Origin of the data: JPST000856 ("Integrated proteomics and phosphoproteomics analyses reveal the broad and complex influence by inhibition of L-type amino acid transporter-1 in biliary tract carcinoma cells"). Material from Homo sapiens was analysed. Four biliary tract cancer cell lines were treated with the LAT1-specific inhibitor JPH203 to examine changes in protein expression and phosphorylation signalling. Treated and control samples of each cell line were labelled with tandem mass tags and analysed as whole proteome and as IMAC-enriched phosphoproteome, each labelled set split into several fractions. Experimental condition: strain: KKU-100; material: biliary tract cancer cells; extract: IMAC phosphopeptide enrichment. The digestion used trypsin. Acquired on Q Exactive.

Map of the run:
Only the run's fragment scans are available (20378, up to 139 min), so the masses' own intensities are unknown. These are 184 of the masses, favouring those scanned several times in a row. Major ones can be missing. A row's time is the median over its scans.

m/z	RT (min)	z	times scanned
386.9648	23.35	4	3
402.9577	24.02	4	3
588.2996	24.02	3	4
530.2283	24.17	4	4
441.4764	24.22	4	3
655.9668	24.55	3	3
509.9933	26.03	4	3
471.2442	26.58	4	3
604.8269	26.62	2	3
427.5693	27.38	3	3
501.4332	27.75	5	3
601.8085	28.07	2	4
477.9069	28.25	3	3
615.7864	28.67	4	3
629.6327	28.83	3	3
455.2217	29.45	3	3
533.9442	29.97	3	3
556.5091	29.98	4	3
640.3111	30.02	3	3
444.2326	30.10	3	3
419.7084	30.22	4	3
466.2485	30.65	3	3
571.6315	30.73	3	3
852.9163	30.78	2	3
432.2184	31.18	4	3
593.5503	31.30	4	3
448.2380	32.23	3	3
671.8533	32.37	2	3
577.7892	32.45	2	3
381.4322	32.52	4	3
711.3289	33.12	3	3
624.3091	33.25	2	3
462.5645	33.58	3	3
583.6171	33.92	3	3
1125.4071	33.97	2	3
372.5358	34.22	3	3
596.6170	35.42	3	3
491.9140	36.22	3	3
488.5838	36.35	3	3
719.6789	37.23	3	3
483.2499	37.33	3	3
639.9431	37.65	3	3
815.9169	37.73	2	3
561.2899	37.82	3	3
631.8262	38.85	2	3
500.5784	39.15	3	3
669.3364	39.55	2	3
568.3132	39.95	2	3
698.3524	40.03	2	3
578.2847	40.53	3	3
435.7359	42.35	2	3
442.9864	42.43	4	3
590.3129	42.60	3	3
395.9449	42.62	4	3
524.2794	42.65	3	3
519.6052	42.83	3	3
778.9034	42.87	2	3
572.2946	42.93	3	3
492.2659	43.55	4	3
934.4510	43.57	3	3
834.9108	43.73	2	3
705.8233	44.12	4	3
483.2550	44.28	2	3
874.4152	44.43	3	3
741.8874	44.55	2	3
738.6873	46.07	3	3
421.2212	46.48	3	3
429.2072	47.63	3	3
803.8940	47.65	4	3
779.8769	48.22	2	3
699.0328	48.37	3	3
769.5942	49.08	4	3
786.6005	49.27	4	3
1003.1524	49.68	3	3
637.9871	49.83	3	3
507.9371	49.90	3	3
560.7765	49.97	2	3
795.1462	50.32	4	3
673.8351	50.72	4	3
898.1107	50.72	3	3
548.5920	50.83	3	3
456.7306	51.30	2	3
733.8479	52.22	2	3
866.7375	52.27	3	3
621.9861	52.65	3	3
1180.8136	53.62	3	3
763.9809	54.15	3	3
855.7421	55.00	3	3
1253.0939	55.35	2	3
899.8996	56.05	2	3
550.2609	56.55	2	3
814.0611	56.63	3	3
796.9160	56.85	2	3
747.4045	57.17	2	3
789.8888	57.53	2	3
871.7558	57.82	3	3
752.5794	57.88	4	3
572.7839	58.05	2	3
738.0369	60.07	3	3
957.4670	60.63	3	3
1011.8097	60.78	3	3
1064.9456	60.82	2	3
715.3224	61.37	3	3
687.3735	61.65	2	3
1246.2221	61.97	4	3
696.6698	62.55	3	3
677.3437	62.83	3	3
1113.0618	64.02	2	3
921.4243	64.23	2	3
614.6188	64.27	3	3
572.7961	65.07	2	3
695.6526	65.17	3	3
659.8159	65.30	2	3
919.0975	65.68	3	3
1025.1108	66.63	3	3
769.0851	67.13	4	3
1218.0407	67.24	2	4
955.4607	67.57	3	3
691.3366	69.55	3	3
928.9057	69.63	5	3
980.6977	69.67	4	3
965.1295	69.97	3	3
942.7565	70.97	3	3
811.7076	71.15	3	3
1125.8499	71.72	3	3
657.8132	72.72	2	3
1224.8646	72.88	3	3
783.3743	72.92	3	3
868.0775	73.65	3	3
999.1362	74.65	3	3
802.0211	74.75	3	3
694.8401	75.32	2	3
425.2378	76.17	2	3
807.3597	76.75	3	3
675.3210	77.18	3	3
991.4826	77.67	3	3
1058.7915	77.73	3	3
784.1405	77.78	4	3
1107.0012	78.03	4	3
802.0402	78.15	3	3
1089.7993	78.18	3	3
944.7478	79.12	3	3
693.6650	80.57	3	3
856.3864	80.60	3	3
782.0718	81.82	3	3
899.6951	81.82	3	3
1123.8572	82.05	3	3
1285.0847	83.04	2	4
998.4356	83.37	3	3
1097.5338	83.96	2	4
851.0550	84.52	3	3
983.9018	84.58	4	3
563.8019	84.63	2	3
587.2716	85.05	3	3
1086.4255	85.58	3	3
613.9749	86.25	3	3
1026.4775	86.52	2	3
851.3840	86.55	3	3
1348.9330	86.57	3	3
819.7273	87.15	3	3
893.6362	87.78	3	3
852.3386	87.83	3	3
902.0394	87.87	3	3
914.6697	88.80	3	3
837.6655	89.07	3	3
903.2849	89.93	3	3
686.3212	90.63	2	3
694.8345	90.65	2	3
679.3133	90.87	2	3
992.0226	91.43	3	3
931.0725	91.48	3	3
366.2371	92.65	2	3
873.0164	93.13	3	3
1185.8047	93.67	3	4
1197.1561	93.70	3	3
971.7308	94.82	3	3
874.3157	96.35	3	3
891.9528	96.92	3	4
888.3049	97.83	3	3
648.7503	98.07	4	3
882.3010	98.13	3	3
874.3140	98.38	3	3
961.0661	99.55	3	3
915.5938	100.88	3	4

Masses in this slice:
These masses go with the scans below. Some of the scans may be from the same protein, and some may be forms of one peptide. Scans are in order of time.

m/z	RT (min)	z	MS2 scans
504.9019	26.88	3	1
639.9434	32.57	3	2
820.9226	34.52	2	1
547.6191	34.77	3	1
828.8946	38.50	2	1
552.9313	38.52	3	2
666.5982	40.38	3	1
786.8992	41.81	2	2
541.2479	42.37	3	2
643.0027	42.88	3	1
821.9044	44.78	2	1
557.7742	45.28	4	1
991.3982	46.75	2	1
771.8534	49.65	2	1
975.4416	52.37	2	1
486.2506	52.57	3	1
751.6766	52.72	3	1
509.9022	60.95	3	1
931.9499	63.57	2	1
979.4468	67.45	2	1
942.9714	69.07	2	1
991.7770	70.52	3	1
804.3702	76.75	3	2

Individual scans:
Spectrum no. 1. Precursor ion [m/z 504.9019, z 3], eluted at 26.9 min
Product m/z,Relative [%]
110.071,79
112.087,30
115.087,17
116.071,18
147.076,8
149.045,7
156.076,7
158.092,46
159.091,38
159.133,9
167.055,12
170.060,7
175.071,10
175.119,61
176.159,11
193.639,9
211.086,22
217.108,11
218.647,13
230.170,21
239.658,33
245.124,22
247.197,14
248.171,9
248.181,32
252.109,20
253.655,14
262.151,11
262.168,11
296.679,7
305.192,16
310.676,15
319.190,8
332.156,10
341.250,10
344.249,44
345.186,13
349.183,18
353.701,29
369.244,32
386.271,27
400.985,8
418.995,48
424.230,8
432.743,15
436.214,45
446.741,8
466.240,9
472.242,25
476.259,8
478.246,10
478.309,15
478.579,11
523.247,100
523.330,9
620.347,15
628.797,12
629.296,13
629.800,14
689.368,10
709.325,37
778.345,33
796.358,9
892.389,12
What it could be:
- [TMT6plex]-RHNS[Phospho]WSSSSR (prob. 98%)
Ion assignments: immonium H 110.071 | immonium R-NH3 112.087 | int SS-CO 147.076 | y1-NH3 158.092 | immonium W 159.091 | int SS 175.071 | y1 175.119 | b1++ 193.639 | whole tag 230.170 | y2-NH3 245.124 | int HN 252.109 | b2-NH3++ 253.655 | y2 262.151 | b2++ 262.168 | b3-NH3++ 310.676 | b3++ 319.190 | y3-NH3 332.156 | y3 349.183 | b4-H3PO4++ 353.701 | b1 386.271 | y4 436.214 | b5-H3PO4++ 446.741 | precursor-H3PO4+++ 472.242 | y5 523.247 | b2 523.330 | b3-NH3 620.347 | y6 709.325 | y7-H3PO4 778.345 | y8-H3PO4 892.389

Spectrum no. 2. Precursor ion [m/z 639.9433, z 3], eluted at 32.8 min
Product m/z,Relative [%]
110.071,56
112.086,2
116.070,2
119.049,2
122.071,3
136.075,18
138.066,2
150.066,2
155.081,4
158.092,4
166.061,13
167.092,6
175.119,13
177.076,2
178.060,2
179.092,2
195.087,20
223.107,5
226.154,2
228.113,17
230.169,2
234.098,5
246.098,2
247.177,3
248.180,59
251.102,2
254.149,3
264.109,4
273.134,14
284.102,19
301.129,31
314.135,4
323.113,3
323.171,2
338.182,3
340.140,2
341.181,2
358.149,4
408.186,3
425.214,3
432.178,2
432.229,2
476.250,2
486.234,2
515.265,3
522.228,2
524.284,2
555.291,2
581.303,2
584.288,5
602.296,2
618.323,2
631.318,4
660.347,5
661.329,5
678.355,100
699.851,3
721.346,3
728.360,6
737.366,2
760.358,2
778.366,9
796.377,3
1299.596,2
What it could be:
- [TMT6plex]-YHGHSM[Oxidation]S[Phospho]DPGVSYR (prob. 50%)
- [TMT6plex]-YHGHS[Phospho]M[Oxidation]SDPGVSYR (prob. 25%)
- [TMT6plex]-Y[Phospho]HGHSM[Oxidation]SDPGVSYR (prob. 10%)
Ion assignments for the first candidate: immonium H 110.071 | immonium R-NH3 112.086 | immonium Y 136.075 | int PG 155.081 | y1-NH3 158.092 | int HG-CO 167.092 | y1 175.119 | int HG 195.087 | int SY-CO 223.107 | whole tag 230.169 | int SY 251.102 | int PGV 254.149 | y2 338.182 | int PGVS 341.181 | y3-NH3 408.186 | y3 425.214 | y4 524.284 | y5 581.303 | y6-H2O 660.347 | y6-NH3 661.329 | y6 678.355

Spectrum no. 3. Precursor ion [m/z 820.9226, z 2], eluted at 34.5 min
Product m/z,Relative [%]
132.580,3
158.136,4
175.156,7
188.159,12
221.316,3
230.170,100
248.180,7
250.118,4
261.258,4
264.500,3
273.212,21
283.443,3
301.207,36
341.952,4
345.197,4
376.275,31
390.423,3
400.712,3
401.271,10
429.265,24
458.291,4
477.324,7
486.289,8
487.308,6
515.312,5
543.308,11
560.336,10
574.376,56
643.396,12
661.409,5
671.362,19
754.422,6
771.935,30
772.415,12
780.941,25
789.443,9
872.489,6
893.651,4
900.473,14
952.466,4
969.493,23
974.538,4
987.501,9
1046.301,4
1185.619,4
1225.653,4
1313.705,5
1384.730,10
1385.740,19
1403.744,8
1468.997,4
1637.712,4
What it could be:
- [TMT6plex]-AQGGQTQS[Phospho]PTK[TMT6plex] (prob. 99%)
Ion assignments: whole tag 230.170 | a1 273.212 | b1 301.207 | y1 376.275 | a2 401.271 | b2 429.265 | a3 458.291 | y2 477.324 | b3 486.289 | a4 515.312 | b4 543.308 | y3 574.376 | y4-H3PO4 643.396 | b5 671.362 | precursor-H3PO4++ 771.935 | b6 772.415 | b7 900.473 | y6-H2O 952.466 | b8-H3PO4 969.493

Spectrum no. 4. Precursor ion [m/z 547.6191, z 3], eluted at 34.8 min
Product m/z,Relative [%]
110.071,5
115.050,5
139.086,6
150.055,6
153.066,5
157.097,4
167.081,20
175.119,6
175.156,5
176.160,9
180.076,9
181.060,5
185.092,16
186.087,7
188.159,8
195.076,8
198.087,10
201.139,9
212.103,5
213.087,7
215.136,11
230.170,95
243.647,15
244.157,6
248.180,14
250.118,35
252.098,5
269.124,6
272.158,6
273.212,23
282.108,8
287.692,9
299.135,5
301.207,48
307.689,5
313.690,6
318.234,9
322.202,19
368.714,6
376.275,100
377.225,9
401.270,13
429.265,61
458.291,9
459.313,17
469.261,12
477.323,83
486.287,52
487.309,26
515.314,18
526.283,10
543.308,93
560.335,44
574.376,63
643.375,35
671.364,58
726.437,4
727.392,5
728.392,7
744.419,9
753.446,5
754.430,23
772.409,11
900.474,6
Same neutral mass as scan 3, at another charge and at about the same time. The peaks in common include scan 3's b3, b4, b5, b6, b7, y1, y2 and y3.
What it could be:
- [TMT6plex]-AQGGQTQS[Phospho]PTK[TMT6plex] (prob. 99%)
Ion assignments: int GG 115.050 | int QG 186.087 | whole tag 230.170 | a1 273.212 | y3++ 287.692 | b1 301.207 | y4-H3PO4++ 322.202 | y1 376.275 | a2 401.270 | b2 429.265 | a3 458.291 | y2-H2O 459.313 | b3-NH3 469.261 | y2 477.323 | b3 486.287 | a4 515.314 | b4-NH3 526.283 | b4 543.308 | y3 574.376 | a5 643.375 | b5 671.364 | a6 744.419 | b6 772.409 | b7 900.474

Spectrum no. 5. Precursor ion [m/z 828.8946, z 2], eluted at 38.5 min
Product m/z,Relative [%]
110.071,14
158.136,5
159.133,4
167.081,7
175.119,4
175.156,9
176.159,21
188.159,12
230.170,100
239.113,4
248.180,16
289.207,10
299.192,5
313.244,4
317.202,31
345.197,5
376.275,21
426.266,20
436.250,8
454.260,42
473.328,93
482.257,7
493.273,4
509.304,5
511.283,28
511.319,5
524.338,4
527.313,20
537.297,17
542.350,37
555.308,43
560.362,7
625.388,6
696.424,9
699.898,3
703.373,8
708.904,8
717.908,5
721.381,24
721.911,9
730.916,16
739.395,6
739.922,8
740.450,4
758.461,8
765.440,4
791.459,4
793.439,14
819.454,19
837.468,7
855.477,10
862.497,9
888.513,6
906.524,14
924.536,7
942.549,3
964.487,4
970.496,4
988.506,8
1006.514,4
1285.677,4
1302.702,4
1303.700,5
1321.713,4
What it could be:
- [TMT6plex]-SHTPS[Phospho]PT[Phospho]SPK[TMT6plex] (prob. 30%)
- [TMT6plex]-SHTPS[Phospho]PTS[Phospho]PK[TMT6plex] (prob. 25%)
- [TMT6plex]-SHT[Phospho]PS[Phospho]PTSPK[TMT6plex] (prob. 15%)
- [TMT6plex]-SHT[Phospho]PSPT[Phospho]SPK[TMT6plex] (prob. 15%)
Ion assignments for the first candidate: immonium H 110.071 | whole tag 230.170 | int HT 239.113 | a1 289.207 | b1 317.202 | y1 376.275 | a2 426.266 | b2-H2O 436.250 | b2 454.260 | y2 473.328 | a3 527.313 | b3-H2O 537.297 | y3-H2O 542.350 | b3 555.308 | y3 560.362 | b5-H3PO4 721.381 | y5-H3PO4 740.450

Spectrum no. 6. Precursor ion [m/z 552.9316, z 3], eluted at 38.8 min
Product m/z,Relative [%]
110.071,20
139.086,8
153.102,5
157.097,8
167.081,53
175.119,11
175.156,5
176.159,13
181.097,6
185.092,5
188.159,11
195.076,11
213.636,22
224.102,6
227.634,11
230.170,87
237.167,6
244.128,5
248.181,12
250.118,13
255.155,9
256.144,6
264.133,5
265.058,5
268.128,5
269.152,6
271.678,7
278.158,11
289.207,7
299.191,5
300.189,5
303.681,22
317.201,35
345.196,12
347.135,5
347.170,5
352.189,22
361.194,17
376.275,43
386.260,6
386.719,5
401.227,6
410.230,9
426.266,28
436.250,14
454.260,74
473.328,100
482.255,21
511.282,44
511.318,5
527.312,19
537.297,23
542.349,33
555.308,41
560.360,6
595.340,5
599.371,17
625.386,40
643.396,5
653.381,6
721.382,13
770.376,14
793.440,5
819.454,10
What it could be:
- [TMT6plex]-SHTPS[Phospho]PTS[Phospho]PK[TMT6plex] (prob. 85%)
- [TMT6plex]-SHTPS[Phospho]PT[Phospho]SPK[TMT6plex] (prob. 10%)
Ion assignments for the first candidate: immonium H 110.071 | b2++ 227.634 | whole tag 230.170 | y2++ 237.167 | int PS[Phospho] 265.058 | b3-H2O++ 269.152 | y3-H3PO4++ 271.678 | b3++ 278.158 | a1 289.207 | b1 317.201 | b5-H3PO4++ 361.194 | y1 376.275 | a2 426.266 | b2-H2O 436.250 | b2 454.260 | y2 473.328 | a3 527.312 | b3-H2O 537.297 | y3-H3PO4 542.349 | b3 555.308 | y4-H3PO4 643.396 | b5-H3PO4 721.382

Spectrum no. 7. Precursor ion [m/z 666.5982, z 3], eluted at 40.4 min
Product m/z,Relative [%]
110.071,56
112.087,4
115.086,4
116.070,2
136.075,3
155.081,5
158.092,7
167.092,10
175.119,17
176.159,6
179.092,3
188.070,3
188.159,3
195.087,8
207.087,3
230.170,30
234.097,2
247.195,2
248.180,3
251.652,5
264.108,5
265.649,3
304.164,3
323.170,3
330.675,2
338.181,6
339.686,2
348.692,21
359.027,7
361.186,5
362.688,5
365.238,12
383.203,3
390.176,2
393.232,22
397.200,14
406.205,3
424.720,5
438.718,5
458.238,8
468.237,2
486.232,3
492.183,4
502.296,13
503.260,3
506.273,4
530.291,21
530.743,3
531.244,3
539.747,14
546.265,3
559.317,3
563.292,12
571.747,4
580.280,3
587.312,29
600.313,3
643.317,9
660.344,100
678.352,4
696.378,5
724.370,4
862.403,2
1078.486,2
What it could be:
- [TMT6plex]-YHGHS[Phospho]M[Oxidation]SDPGVS[Phospho]YR (prob. 95%)
- [TMT6plex]-YHGHSM[Oxidation]S[Phospho]DPGVS[Phospho]YR (prob. 5%)
Ion assignments for the first candidate: immonium H 110.071 | immonium R-NH3 112.087 | immonium Y 136.075 | int PG 155.081 | y1-NH3 158.092 | int HG-CO 167.092 | y1 175.119 | int HG 195.087 | whole tag 230.170 | b2++ 265.649 | y6-H3PO4++ 330.675 | y2 338.181 | b4++ 362.688 | a1 365.238 | b1 393.232 | b5-H3PO4++ 397.200 | a2 502.296 | y4-H3PO4 506.273 | b2 530.291 | a3 559.317 | y5-H3PO4 563.292 | b8-H3PO4++ 571.747 | b3 587.312 | y6-H3PO4 660.344 | a4 696.378 | b4 724.370 | y8-H3PO4 862.403

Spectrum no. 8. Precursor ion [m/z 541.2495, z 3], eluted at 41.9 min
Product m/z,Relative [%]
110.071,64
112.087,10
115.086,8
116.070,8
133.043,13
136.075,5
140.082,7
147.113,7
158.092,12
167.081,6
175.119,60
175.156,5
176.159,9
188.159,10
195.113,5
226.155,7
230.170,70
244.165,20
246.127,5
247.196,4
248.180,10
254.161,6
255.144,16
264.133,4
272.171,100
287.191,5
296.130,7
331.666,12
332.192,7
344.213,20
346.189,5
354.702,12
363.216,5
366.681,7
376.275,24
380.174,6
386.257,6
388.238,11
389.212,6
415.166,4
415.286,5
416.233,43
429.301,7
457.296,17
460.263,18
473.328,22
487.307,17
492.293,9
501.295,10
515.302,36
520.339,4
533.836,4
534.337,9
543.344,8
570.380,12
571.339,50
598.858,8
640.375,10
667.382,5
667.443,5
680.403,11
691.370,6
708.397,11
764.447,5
What it could be:
- [TMT6plex]-NLNHC[Carbamidomethyl]IS[Phospho]SDPR (prob. 65%)
- [TMT6plex]-NLNHC[Carbamidomethyl]ISS[Phospho]DPR (prob. 35%)
Ion assignments for the first candidate: immonium H 110.071 | immonium R-NH3 112.087 | immonium C(cam) 133.043 | y1-NH3 158.092 | y1 175.119 | whole tag 230.170 | y2-H2O 254.161 | y2-NH3 255.144 | y2 272.171 | b1 344.213 | b4-NH3++ 346.189 | b4++ 354.702 | a2 429.301 | b2 457.296 | a3 543.344 | b3 571.339 | a4 680.403 | b4-NH3 691.370 | b4 708.397

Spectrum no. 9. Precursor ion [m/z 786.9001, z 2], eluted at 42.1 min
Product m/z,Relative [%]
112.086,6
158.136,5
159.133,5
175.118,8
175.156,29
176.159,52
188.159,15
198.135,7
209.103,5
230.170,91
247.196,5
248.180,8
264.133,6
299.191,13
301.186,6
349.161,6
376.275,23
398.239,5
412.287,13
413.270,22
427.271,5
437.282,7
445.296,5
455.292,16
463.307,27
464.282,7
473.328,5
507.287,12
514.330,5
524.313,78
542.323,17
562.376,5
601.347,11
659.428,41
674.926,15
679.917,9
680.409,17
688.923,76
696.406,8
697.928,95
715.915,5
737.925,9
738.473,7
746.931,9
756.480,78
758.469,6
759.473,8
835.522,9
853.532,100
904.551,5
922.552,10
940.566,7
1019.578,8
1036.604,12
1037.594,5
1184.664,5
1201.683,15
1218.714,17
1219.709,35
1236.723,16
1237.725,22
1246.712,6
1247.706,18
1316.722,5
What it could be:
- [TMT6plex]-S[Phospho]RS[Phospho]PPPVSK[TMT6plex] (prob. 99%)
Ion assignments: immonium R-NH3 112.086 | whole tag 230.170 | y1 376.275 | y6++ 427.271 | y2-H2O 445.296 | b2-H3PO4 455.292 | y2 463.307 | y3 562.376 | y4 659.428 | y5-H2O 738.473 | y5 756.480 | y6-H2O 835.522 | y6 853.532 | y7-H3PO4 922.552

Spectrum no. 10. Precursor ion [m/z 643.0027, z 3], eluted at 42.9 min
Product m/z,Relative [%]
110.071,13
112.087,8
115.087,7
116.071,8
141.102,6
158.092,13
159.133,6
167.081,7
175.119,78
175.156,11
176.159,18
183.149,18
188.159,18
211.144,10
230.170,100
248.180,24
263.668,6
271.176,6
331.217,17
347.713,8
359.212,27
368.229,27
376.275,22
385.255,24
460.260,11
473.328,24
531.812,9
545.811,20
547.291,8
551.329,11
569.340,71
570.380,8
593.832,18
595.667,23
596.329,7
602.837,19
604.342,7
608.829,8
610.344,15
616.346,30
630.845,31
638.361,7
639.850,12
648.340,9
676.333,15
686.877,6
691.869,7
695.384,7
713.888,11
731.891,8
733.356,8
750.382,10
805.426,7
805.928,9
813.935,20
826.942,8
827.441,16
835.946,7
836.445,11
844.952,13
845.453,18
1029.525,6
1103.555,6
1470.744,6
What it could be:
- [TMT6plex]-ETSEGK[TMT6plex]TS[Phospho]PSPIR (prob. 95%)
Ion assignments: immonium R-NH3 112.087 | y1-NH3 158.092 | y1 175.119 | whole tag 230.170 | y2-NH3 271.176 | a1 331.217 | b1 359.212 | y3-NH3 368.229 | y3 385.255 | b2 460.260 | b6++ 545.811 | b3 547.291 | y5-H2O 551.329 | y5 569.340 | b7++ 596.329 | precursor-H3PO4+++ 610.344 | b8-H3PO4++ 630.845 | y6-H3PO4 638.361 | a4 648.340 | b4 676.333 | b5 733.356

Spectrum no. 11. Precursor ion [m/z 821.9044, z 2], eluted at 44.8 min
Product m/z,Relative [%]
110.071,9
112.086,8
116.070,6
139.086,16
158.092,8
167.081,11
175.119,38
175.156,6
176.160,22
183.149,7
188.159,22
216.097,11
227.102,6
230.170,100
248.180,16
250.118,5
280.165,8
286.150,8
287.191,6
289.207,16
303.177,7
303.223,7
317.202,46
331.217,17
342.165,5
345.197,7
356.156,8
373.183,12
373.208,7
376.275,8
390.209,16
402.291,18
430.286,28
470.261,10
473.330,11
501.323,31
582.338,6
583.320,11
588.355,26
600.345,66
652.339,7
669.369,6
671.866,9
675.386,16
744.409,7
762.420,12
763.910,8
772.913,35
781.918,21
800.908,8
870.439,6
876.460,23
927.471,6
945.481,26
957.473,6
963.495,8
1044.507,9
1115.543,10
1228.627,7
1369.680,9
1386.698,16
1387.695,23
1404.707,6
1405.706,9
What it could be:
- [TMT6plex]-SLASSSNS[Phospho]PISQR (prob. 99%)
Ion assignments: immonium R-NH3 112.086 | y1-NH3 158.092 | y1 175.119 | int SQ 216.097 | whole tag 230.170 | y2-NH3 286.150 | a1 289.207 | y2 303.177 | b1 317.202 | y3-NH3 373.183 | y3 390.209 | a2 402.291 | b2 430.286 | a3 473.330 | b3 501.323 | y5-H2O 582.338 | y5-NH3 583.320 | b4 588.355 | y5 600.345 | y6-H3PO4 669.369 | b5 675.386 | b6-H2O 744.409 | b6 762.420 | precursor-H3PO4++ 772.913 | y8-H3PO4 870.439 | b7 876.460 | b8-H3PO4 945.481 | y9-H3PO4 957.473 | y10-H3PO4 1044.507 | y11-H3PO4 1115.543 | y12-H3PO4 1228.627

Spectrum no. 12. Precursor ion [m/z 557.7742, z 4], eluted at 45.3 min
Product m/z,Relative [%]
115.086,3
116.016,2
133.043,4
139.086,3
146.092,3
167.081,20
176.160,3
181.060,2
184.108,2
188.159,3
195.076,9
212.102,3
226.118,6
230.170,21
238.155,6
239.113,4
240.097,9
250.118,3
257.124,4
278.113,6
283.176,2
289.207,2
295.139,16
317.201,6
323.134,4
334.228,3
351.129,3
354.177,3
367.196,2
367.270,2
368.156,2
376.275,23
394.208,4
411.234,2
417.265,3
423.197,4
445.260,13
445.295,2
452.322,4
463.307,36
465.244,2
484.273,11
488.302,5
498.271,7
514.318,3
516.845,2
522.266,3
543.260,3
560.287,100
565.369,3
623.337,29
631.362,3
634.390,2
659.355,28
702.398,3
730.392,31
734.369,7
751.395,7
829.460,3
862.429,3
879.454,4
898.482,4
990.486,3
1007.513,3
What it could be:
- [TMT6plex]-SQDVAVS[Phospho]PQQQQC[Carbamidomethyl]SK[TMT6plex] (prob. 99%)
Ion assignments: immonium C(cam) 133.043 | int PQ 226.118 | whole tag 230.170 | int QQ 257.124 | a1 289.207 | b1 317.201 | int PQQ 354.177 | y4-H2O++ 367.196 | y1 376.275 | a2 417.265 | b2 445.260 | y2-H2O 445.295 | y2 463.307 | b3-NH3 543.260 | b3 560.287 | y3 623.337 | a4 631.362 | b4 659.355 | a5 702.398 | b5 730.392 | y4-NH3 734.369 | y4 751.395 | b6 829.460 | y5-NH3 862.429 | y5 879.454 | b7-H3PO4 898.482 | y6-NH3 990.486 | y6 1007.513

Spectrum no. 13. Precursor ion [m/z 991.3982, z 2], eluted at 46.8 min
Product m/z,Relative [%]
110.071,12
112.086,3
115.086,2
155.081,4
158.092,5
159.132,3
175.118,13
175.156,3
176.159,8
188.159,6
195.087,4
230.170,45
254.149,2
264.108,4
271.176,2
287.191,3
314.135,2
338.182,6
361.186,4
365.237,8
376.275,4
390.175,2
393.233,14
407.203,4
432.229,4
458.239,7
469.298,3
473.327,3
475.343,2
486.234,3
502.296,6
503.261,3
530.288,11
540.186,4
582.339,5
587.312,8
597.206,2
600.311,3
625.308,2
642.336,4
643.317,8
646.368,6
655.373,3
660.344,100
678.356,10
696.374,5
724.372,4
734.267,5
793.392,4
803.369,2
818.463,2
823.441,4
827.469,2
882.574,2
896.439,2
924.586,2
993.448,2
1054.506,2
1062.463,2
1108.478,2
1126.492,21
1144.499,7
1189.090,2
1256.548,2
Compared with scan 7, the neutral mass is about 15.99 Da lighter. Shared peaks include scan 7's b1, b2, b3, b4, y1 and y2.
What it could be:
- [TMT6plex]-YHGHS[Phospho]MSDPGVS[Phospho]YR (prob. 95%)
Ion assignments: immonium H 110.071 | immonium R-NH3 112.086 | int PG 155.081 | y1-NH3 158.092 | y1 175.118 | int HG 195.087 | whole tag 230.170 | int PGV 254.149 | y2 338.182 | a1 365.237 | b1 393.233 | y3-H3PO4 407.203 | a2 502.296 | b2 530.288 | b3 587.312 | y6-H3PO4 660.344 | a4 696.374 | b4 724.372 | b5-H3PO4 793.392 | y9-H3PO4 993.448 | b8-H3PO4 1126.492

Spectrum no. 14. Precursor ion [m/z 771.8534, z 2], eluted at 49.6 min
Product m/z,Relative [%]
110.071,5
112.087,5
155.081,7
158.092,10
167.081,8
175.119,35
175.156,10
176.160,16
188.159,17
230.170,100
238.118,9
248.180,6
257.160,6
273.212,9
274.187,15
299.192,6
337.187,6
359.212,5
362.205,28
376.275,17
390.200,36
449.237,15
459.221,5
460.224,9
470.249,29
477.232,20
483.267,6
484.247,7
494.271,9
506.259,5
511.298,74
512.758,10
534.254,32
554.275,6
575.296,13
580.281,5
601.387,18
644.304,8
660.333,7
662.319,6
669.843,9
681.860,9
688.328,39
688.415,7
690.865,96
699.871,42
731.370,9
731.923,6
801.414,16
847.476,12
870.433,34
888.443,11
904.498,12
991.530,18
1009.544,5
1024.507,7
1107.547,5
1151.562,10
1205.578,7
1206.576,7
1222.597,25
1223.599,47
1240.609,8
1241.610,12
What it could be:
- [TMT6plex]-C[Carbamidomethyl]SGPGLS[Phospho]PGM[Oxidation]VR (prob. 99%)
Ion assignments: immonium R-NH3 112.087 | y1-NH3 158.092 | y1 175.119 | whole tag 230.170 | y2-NH3 257.160 | y2 274.187 | a1 362.205 | b1 390.200 | a2 449.237 | b2-H2O 459.221 | b2 477.232 | a3 506.259 | y5-CH4SO 511.298 | b3 534.254 | y5 575.296 | a5 660.333 | b5 688.328 | b6 801.414 | b7-H3PO4 870.433 | b9-H3PO4 1024.507

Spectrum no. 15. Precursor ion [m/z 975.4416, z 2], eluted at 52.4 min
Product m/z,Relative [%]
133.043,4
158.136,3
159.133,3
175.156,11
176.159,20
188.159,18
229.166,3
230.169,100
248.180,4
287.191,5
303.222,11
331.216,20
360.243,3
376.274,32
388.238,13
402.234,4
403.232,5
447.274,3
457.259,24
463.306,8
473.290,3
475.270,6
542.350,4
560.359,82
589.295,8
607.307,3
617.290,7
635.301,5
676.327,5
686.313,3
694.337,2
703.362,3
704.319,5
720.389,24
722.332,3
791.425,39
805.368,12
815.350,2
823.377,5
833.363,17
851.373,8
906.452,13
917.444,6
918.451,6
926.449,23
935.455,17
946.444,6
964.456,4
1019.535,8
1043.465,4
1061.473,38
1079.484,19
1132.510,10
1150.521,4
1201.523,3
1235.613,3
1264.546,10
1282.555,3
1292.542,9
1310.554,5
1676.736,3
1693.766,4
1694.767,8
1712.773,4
What it could be:
- [TMT6plex]-TGSC[Carbamidomethyl]S[Phospho]ELDAC[Carbamidomethyl]PSK[TMT6plex] (prob. 95%)
Ion assignments: immonium C(cam) 133.043 | whole tag 230.169 | a1 303.222 | b1 331.216 | a2 360.243 | y1 376.274 | b2 388.238 | a3 447.274 | b3-H2O 457.259 | y2 463.306 | b3 475.270 | y3-H2O 542.350 | y3 560.359 | a4 607.307 | b4-H2O 617.290 | b4 635.301 | y4-NH3 703.362 | b5-H3PO4 704.319 | y4 720.389 | y5 791.425 | b6-H3PO4 833.363 | y6 906.452 | precursor-H3PO4++ 926.449 | b7-H3PO4 946.444 | y7 1019.535 | b8-H3PO4 1061.473 | b9-H3PO4 1132.510 | b10-H3PO4 1292.542

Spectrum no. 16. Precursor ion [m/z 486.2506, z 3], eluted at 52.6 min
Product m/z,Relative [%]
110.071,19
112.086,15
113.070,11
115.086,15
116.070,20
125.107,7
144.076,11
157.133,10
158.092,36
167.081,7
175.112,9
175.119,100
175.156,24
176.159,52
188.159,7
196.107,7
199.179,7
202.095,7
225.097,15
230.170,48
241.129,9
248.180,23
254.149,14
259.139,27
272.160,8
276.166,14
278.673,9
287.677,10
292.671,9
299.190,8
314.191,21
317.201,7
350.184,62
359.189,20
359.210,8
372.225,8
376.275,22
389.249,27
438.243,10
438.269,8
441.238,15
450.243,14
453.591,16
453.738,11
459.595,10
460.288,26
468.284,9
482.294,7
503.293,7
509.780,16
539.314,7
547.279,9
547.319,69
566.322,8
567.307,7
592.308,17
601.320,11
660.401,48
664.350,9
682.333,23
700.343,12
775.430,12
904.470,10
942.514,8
What it could be:
- [TMT6plex]-S[Phospho]REDLSALTR (prob. 99%)
Ion assignments: immonium R-NH3 112.086 | y1-NH3 158.092 | y1 175.119 | whole tag 230.170 | int LSA-H2O 254.149 | y2-NH3 259.139 | int LSA 272.160 | y2 276.166 | b3-H3PO4++ 292.671 | b4-H3PO4++ 350.184 | y3-NH3 372.225 | y3 389.249 | b6-H3PO4++ 450.243 | precursor-H3PO4+++ 453.591 | y4 460.288 | y5 547.319 | y6 660.401 | y7 775.430 | y8 904.470

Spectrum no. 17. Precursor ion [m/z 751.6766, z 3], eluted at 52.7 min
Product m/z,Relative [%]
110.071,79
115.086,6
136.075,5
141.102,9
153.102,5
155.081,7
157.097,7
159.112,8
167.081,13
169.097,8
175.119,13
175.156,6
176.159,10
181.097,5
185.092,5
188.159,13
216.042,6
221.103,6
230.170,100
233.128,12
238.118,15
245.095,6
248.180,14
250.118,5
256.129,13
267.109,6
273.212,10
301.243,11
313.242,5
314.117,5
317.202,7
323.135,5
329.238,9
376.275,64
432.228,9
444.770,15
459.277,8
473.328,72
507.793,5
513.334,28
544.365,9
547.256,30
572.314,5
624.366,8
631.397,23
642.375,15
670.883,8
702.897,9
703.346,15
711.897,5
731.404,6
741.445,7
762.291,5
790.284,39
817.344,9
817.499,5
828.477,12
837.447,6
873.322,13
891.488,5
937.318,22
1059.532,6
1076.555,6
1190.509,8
What it could be:
- [TMT6plex]-SDDY[Phospho]M[Oxidation]PM[Oxidation]SPASVSAPK[TMT6plex] (prob. 99%)
Ion assignments: immonium Y 136.075 | immonium Y(ph) 216.042 | whole tag 230.170 | int SPA-H2O 238.118 | int SPA 256.129 | b1 317.202 | y1 376.275 | b2 432.228 | y7++ 444.770 | y2 473.328 | y3 544.365 | b3 547.256 | y4 631.397 | a4 762.291 | b4 790.284 | y6 817.499 | b5-CH4SO 873.322 | b5 937.318

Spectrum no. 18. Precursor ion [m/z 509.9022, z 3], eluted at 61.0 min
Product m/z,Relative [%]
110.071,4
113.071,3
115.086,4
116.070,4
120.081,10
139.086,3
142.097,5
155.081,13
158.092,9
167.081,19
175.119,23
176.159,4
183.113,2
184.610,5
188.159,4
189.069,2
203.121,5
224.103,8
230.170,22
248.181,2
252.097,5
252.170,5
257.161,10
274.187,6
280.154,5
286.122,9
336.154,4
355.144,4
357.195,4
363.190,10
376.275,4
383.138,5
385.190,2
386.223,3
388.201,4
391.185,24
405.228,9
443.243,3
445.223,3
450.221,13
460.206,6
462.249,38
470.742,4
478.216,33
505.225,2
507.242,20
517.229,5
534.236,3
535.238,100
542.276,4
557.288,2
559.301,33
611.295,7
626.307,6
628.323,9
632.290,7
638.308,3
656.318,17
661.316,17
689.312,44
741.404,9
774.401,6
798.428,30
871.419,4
What it could be:
- [TMT6plex]-C[Carbamidomethyl]SGPGLS[Phospho]PGMVR isolated at M+1 (prob. 75%)
Ion assignments: y1-NH3 158.092 | y1 175.119 | whole tag 230.170 | y2-NH3 257.161 | y2 274.187 | y5++ 280.154 | int PGM 286.122 | y6-NH3++ 355.144 | int PGMV 385.190 | y3-NH3 388.201 | y3 405.228 | y4-NH3 445.223 | y4 462.249 | y10-NH3++ 517.229 | y5-NH3 542.276 | y5 559.301 | y6-H3PO4 628.323 | y7-H3PO4 741.404 | y8-H3PO4 798.428

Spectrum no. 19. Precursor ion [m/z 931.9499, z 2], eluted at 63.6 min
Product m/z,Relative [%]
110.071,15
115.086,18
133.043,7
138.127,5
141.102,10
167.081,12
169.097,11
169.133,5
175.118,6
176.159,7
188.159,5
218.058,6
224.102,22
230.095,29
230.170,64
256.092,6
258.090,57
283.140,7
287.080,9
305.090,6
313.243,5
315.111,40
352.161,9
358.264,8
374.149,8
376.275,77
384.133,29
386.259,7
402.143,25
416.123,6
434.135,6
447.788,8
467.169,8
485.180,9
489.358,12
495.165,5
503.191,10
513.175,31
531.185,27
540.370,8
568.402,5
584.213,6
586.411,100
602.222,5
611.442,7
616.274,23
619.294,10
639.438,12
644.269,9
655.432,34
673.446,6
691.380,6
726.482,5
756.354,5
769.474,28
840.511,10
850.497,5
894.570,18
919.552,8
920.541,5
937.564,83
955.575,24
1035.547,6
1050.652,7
What it could be:
- [Acetyl]-AAPC[Carbamidomethyl]GSELPANS[Phospho]PLK[TMT6plex] (prob. 99%)
Ion assignments: immonium C(cam) 133.043 | b2-H2O 167.081 | whole tag 230.170 | int PAN 283.140 | int C[Carbamidomethyl]GS-H2O 287.080 | int C[Carbamidomethyl]GS 305.090 | int PC[Carbamidomethyl]G 315.111 | y1-H2O 358.264 | y1 376.275 | int PC[Carbamidomethyl]GS 402.143 | int C[Carbamidomethyl]GSE 434.135 | y2 489.358 | int PC[Carbamidomethyl]GSE 531.185 | y3-H2O 568.402 | y3 586.411 | int PC[Carbamidomethyl]GSEL 644.269 | y4-H3PO4 655.432 | y5-H3PO4 769.474 | y6-H3PO4 840.511 | y7-H3PO4 937.564 | y7 1035.547 | y8-H3PO4 1050.652

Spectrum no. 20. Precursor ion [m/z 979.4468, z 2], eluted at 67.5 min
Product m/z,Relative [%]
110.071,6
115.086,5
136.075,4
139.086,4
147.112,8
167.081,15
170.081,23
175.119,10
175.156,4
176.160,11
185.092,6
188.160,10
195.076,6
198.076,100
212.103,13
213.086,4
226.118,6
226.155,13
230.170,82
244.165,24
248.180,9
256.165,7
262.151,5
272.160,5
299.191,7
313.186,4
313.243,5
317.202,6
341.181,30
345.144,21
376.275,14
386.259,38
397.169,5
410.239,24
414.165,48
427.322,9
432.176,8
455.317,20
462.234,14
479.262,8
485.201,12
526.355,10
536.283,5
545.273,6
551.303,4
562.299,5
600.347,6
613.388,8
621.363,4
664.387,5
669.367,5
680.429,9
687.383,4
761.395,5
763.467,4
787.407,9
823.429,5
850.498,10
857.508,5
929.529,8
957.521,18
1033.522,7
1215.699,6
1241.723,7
What it could be:
- [TMT6plex]-SFSLAS[Phospho]SSNS[Phospho]PISQR isolated at M+1 (prob. 20%)
- [TMT6plex]-SFSLASS[Phospho]SNS[Phospho]PISQR isolated at M+1 (prob. 15%)
- [TMT6plex]-SFSLAS[Phospho]S[Phospho]SNSPISQR isolated at M+1 (prob. 10%)
- [TMT6plex]-SFSLASSS[Phospho]NS[Phospho]PISQR isolated at M+1 (prob. 10%)
Ion assignments for the first candidate: y1 175.119 | whole tag 230.170 | b1 317.202 | b3 551.303 | y5 600.347 | b4 664.387 | y6-H3PO4 669.367

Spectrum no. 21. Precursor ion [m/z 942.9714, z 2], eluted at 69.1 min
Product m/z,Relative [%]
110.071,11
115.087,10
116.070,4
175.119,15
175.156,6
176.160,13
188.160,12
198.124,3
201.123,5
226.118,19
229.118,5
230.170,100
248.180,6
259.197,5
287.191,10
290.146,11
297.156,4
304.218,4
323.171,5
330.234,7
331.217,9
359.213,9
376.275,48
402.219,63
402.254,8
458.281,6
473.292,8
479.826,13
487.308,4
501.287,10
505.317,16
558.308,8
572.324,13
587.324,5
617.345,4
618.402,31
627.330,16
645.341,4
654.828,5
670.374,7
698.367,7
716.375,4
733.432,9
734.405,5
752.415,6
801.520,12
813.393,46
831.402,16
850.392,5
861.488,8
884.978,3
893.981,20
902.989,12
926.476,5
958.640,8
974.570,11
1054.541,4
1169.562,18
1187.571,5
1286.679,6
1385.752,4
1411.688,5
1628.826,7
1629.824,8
What it could be:
- [TMT6plex]-GDVGS[Phospho]ADIQDLEK[TMT6plex] (prob. 99%)
Ion assignments: int DI-CO 201.123 | int DI 229.118 | whole tag 230.170 | a1 259.197 | b1 287.191 | y1 376.275 | b2 402.219 | a3 473.292 | y2-H2O 487.308 | b3 501.287 | y2 505.317 | b4 558.308 | y3 618.402 | b5-H3PO4 627.330 | b6-H3PO4 698.367 | y4 733.432 | b7-H3PO4 813.393 | y5 861.488 | precursor-H3PO4++ 893.981 | b8-H3PO4 926.476 | y6 974.570 | b9-H3PO4 1054.541 | b10-H3PO4 1169.562 | y10-H3PO4 1286.679 | y11-H3PO4 1385.752 | b12-H3PO4 1411.688

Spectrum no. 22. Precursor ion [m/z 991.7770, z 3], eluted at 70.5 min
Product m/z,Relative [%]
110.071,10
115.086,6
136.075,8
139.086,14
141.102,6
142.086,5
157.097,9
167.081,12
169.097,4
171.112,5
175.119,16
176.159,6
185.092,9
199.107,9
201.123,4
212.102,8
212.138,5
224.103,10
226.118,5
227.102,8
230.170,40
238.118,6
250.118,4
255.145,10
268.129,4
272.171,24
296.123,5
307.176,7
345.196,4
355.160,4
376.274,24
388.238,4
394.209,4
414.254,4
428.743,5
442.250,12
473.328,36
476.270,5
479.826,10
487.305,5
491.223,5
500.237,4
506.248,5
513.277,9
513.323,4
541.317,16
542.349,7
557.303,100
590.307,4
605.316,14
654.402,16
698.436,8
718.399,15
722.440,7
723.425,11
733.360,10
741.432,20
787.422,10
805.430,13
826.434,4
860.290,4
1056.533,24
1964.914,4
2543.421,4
What it could be:
- [TMT6plex]-M[Oxidation]EVLSPAS[Phospho]PGGLS[Phospho]DGNPSLSDPSTPR (prob. 70%)
- [TMT6plex]-M[Oxidation]EVLS[Phospho]PAS[Phospho]PGGLSDGNPSLSDPSTPR (prob. 15%)
Ion assignments for the first candidate: y1 175.119 | int PGG 212.102 | whole tag 230.170 | y2-NH3 255.145 | y2 272.171 | b2-CH4SO 442.250 | int PSLSD 500.237 | b2 506.248 | b3-CH4SO 541.317 | y5 557.303 | b3 605.316 | b4-CH4SO 654.402 | b4 718.399 | b5-CH4SO 741.432 | b5-H2O 787.422 | b5 805.430 | y10 1056.533

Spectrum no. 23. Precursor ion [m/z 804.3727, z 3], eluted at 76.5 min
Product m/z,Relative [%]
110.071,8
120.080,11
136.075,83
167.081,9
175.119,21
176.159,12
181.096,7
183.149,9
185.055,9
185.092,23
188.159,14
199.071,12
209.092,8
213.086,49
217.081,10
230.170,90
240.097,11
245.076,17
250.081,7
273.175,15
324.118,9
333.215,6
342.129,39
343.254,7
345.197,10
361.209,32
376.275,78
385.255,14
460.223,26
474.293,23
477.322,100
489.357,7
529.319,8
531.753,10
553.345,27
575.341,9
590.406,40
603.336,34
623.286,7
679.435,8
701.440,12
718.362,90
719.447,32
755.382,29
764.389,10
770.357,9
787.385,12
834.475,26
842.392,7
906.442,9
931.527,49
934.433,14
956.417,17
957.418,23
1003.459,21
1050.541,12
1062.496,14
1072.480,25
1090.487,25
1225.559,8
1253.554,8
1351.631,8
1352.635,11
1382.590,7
What it could be:
- [TMT6plex]-MLEDSES[Phospho]SYEPDELTK[TMT6plex] (prob. 65%)
- [TMT6plex]-MLEDSESS[Phospho]YEPDELTK[TMT6plex] (prob. 30%)
Ion assignments for the first candidate: immonium Y 136.075 | int PD-CO 185.092 | int SE-H2O 199.071 | int PD 213.086 | int SE 217.081 | whole tag 230.170 | int ED 245.076 | int EPD-H2O 324.118 | a1 333.215 | int EPD 342.129 | b1 361.209 | y1 376.275 | b2 474.293 | y2 477.322 | a3 575.341 | y3 590.406 | b3 603.336 | y4-H2O 701.440 | b4 718.362 | y4 719.447 | b5-H2O 787.385 | y5 834.475 | a6 906.442 | y6 931.527 | b6 934.433 | b7-H3PO4 1003.459 | b8-H3PO4 1090.487 | b9-H3PO4 1253.554 | b10-H3PO4 1382.590

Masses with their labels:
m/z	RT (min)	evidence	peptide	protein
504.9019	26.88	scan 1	[TMT6plex]-RHNS[Phospho]WSSSSR	EDC3
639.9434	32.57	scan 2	[TMT6plex]-YHGHSM[Oxidation]S[Phospho]DPGVSYR (site uncertain)	PDHA1 (or a close relative)
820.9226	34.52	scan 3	[TMT6plex]-AQGGQTQS[Phospho]PTK[TMT6plex]	CAP2
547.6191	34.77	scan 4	[TMT6plex]-AQGGQTQS[Phospho]PTK[TMT6plex]	CAP2
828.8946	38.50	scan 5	[TMT6plex]-SHTPS[Phospho]PT[Phospho]SPK[TMT6plex] (site uncertain)	CAP2
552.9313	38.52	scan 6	[TMT6plex]-SHTPS[Phospho]PTS[Phospho]PK[TMT6plex] (site uncertain)	CAP2
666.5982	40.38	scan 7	[TMT6plex]-YHGHS[Phospho]M[Oxidation]SDPGVS[Phospho]YR (site uncertain)	PDHA1 (or a close relative)
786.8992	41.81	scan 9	[TMT6plex]-S[Phospho]RS[Phospho]PPPVSK[TMT6plex]	SRSF2
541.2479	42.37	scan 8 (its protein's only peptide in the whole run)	[TMT6plex]-NLNHC[Carbamidomethyl]IS[Phospho]SDPR (site uncertain)	HDAC4 (rests on one peptide)
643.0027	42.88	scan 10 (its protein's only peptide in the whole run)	[TMT6plex]-ETSEGK[TMT6plex]TS[Phospho]PSPIR	KAT6B (rests on one peptide)
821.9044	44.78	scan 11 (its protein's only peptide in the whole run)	[TMT6plex]-SLASSSNS[Phospho]PISQR	OSBPL11 (rests on one peptide)
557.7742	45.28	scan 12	[TMT6plex]-SQDVAVS[Phospho]PQQQQC[Carbamidomethyl]SK[TMT6plex]	EDC3
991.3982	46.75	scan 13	[TMT6plex]-YHGHS[Phospho]MSDPGVS[Phospho]YR	PDHA1 (or a close relative)
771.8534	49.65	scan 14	[TMT6plex]-C[Carbamidomethyl]SGPGLS[Phospho]PGM[Oxidation]VR	FLNA
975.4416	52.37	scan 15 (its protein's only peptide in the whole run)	[TMT6plex]-TGSC[Carbamidomethyl]S[Phospho]ELDAC[Carbamidomethyl]PSK[TMT6plex]	KIF13A (rests on one peptide)
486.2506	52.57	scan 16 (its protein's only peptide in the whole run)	[TMT6plex]-S[Phospho]REDLSALTR	TJP3 (rests on one peptide)
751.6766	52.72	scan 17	[TMT6plex]-SDDY[Phospho]M[Oxidation]PM[Oxidation]SPASVSAPK[TMT6plex]	IRS2
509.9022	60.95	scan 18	[TMT6plex]-C[Carbamidomethyl]SGPGLS[Phospho]PGMVR isolated at M+1 (uncertain)	FLNA, if the peptide is right
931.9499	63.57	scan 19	[Acetyl]-AAPC[Carbamidomethyl]GSELPANS[Phospho]PLK[TMT6plex]	MSANTD2
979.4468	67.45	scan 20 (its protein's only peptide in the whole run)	[TMT6plex]-SFSLAS[Phospho]SSNS[Phospho]PISQR isolated at M+1 (only a guess)	OSBPL11, if the peptide is right (rests on one peptide)
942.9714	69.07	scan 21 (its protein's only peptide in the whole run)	[TMT6plex]-GDVGS[Phospho]ADIQDLEK[TMT6plex]	SRPRB (rests on one peptide)
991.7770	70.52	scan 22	[TMT6plex]-M[Oxidation]EVLSPAS[Phospho]PGGLS[Phospho]DGNPSLSDPSTPR (site uncertain)	MSANTD2
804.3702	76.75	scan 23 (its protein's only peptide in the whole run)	[TMT6plex]-MLEDSES[Phospho]SYEPDELTK[TMT6plex] (site uncertain)	NEO1 (rests on one peptide)

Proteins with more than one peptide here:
- Scans 1 and 12: 2 peptides of Enhancer of mRNA-decapping protein 3 (EDC3, Q96F86). These scans cover residues 125-139 and 158-167 of its 508 residues.
- Scans 3, 4, 5 and 6: 2 peptides of Adenylyl cyclase-associated protein 2 (CAP2, P40123). These scans cover residues 294-314 of its 477 residues.
- Scans 19 and 22: 2 peptides of Myb/SANT-like DNA-binding domain-containing protein 2 (MSANTD2, Q6P1R3). These scans cover residues 2-16 and 20-45 of its 559 residues.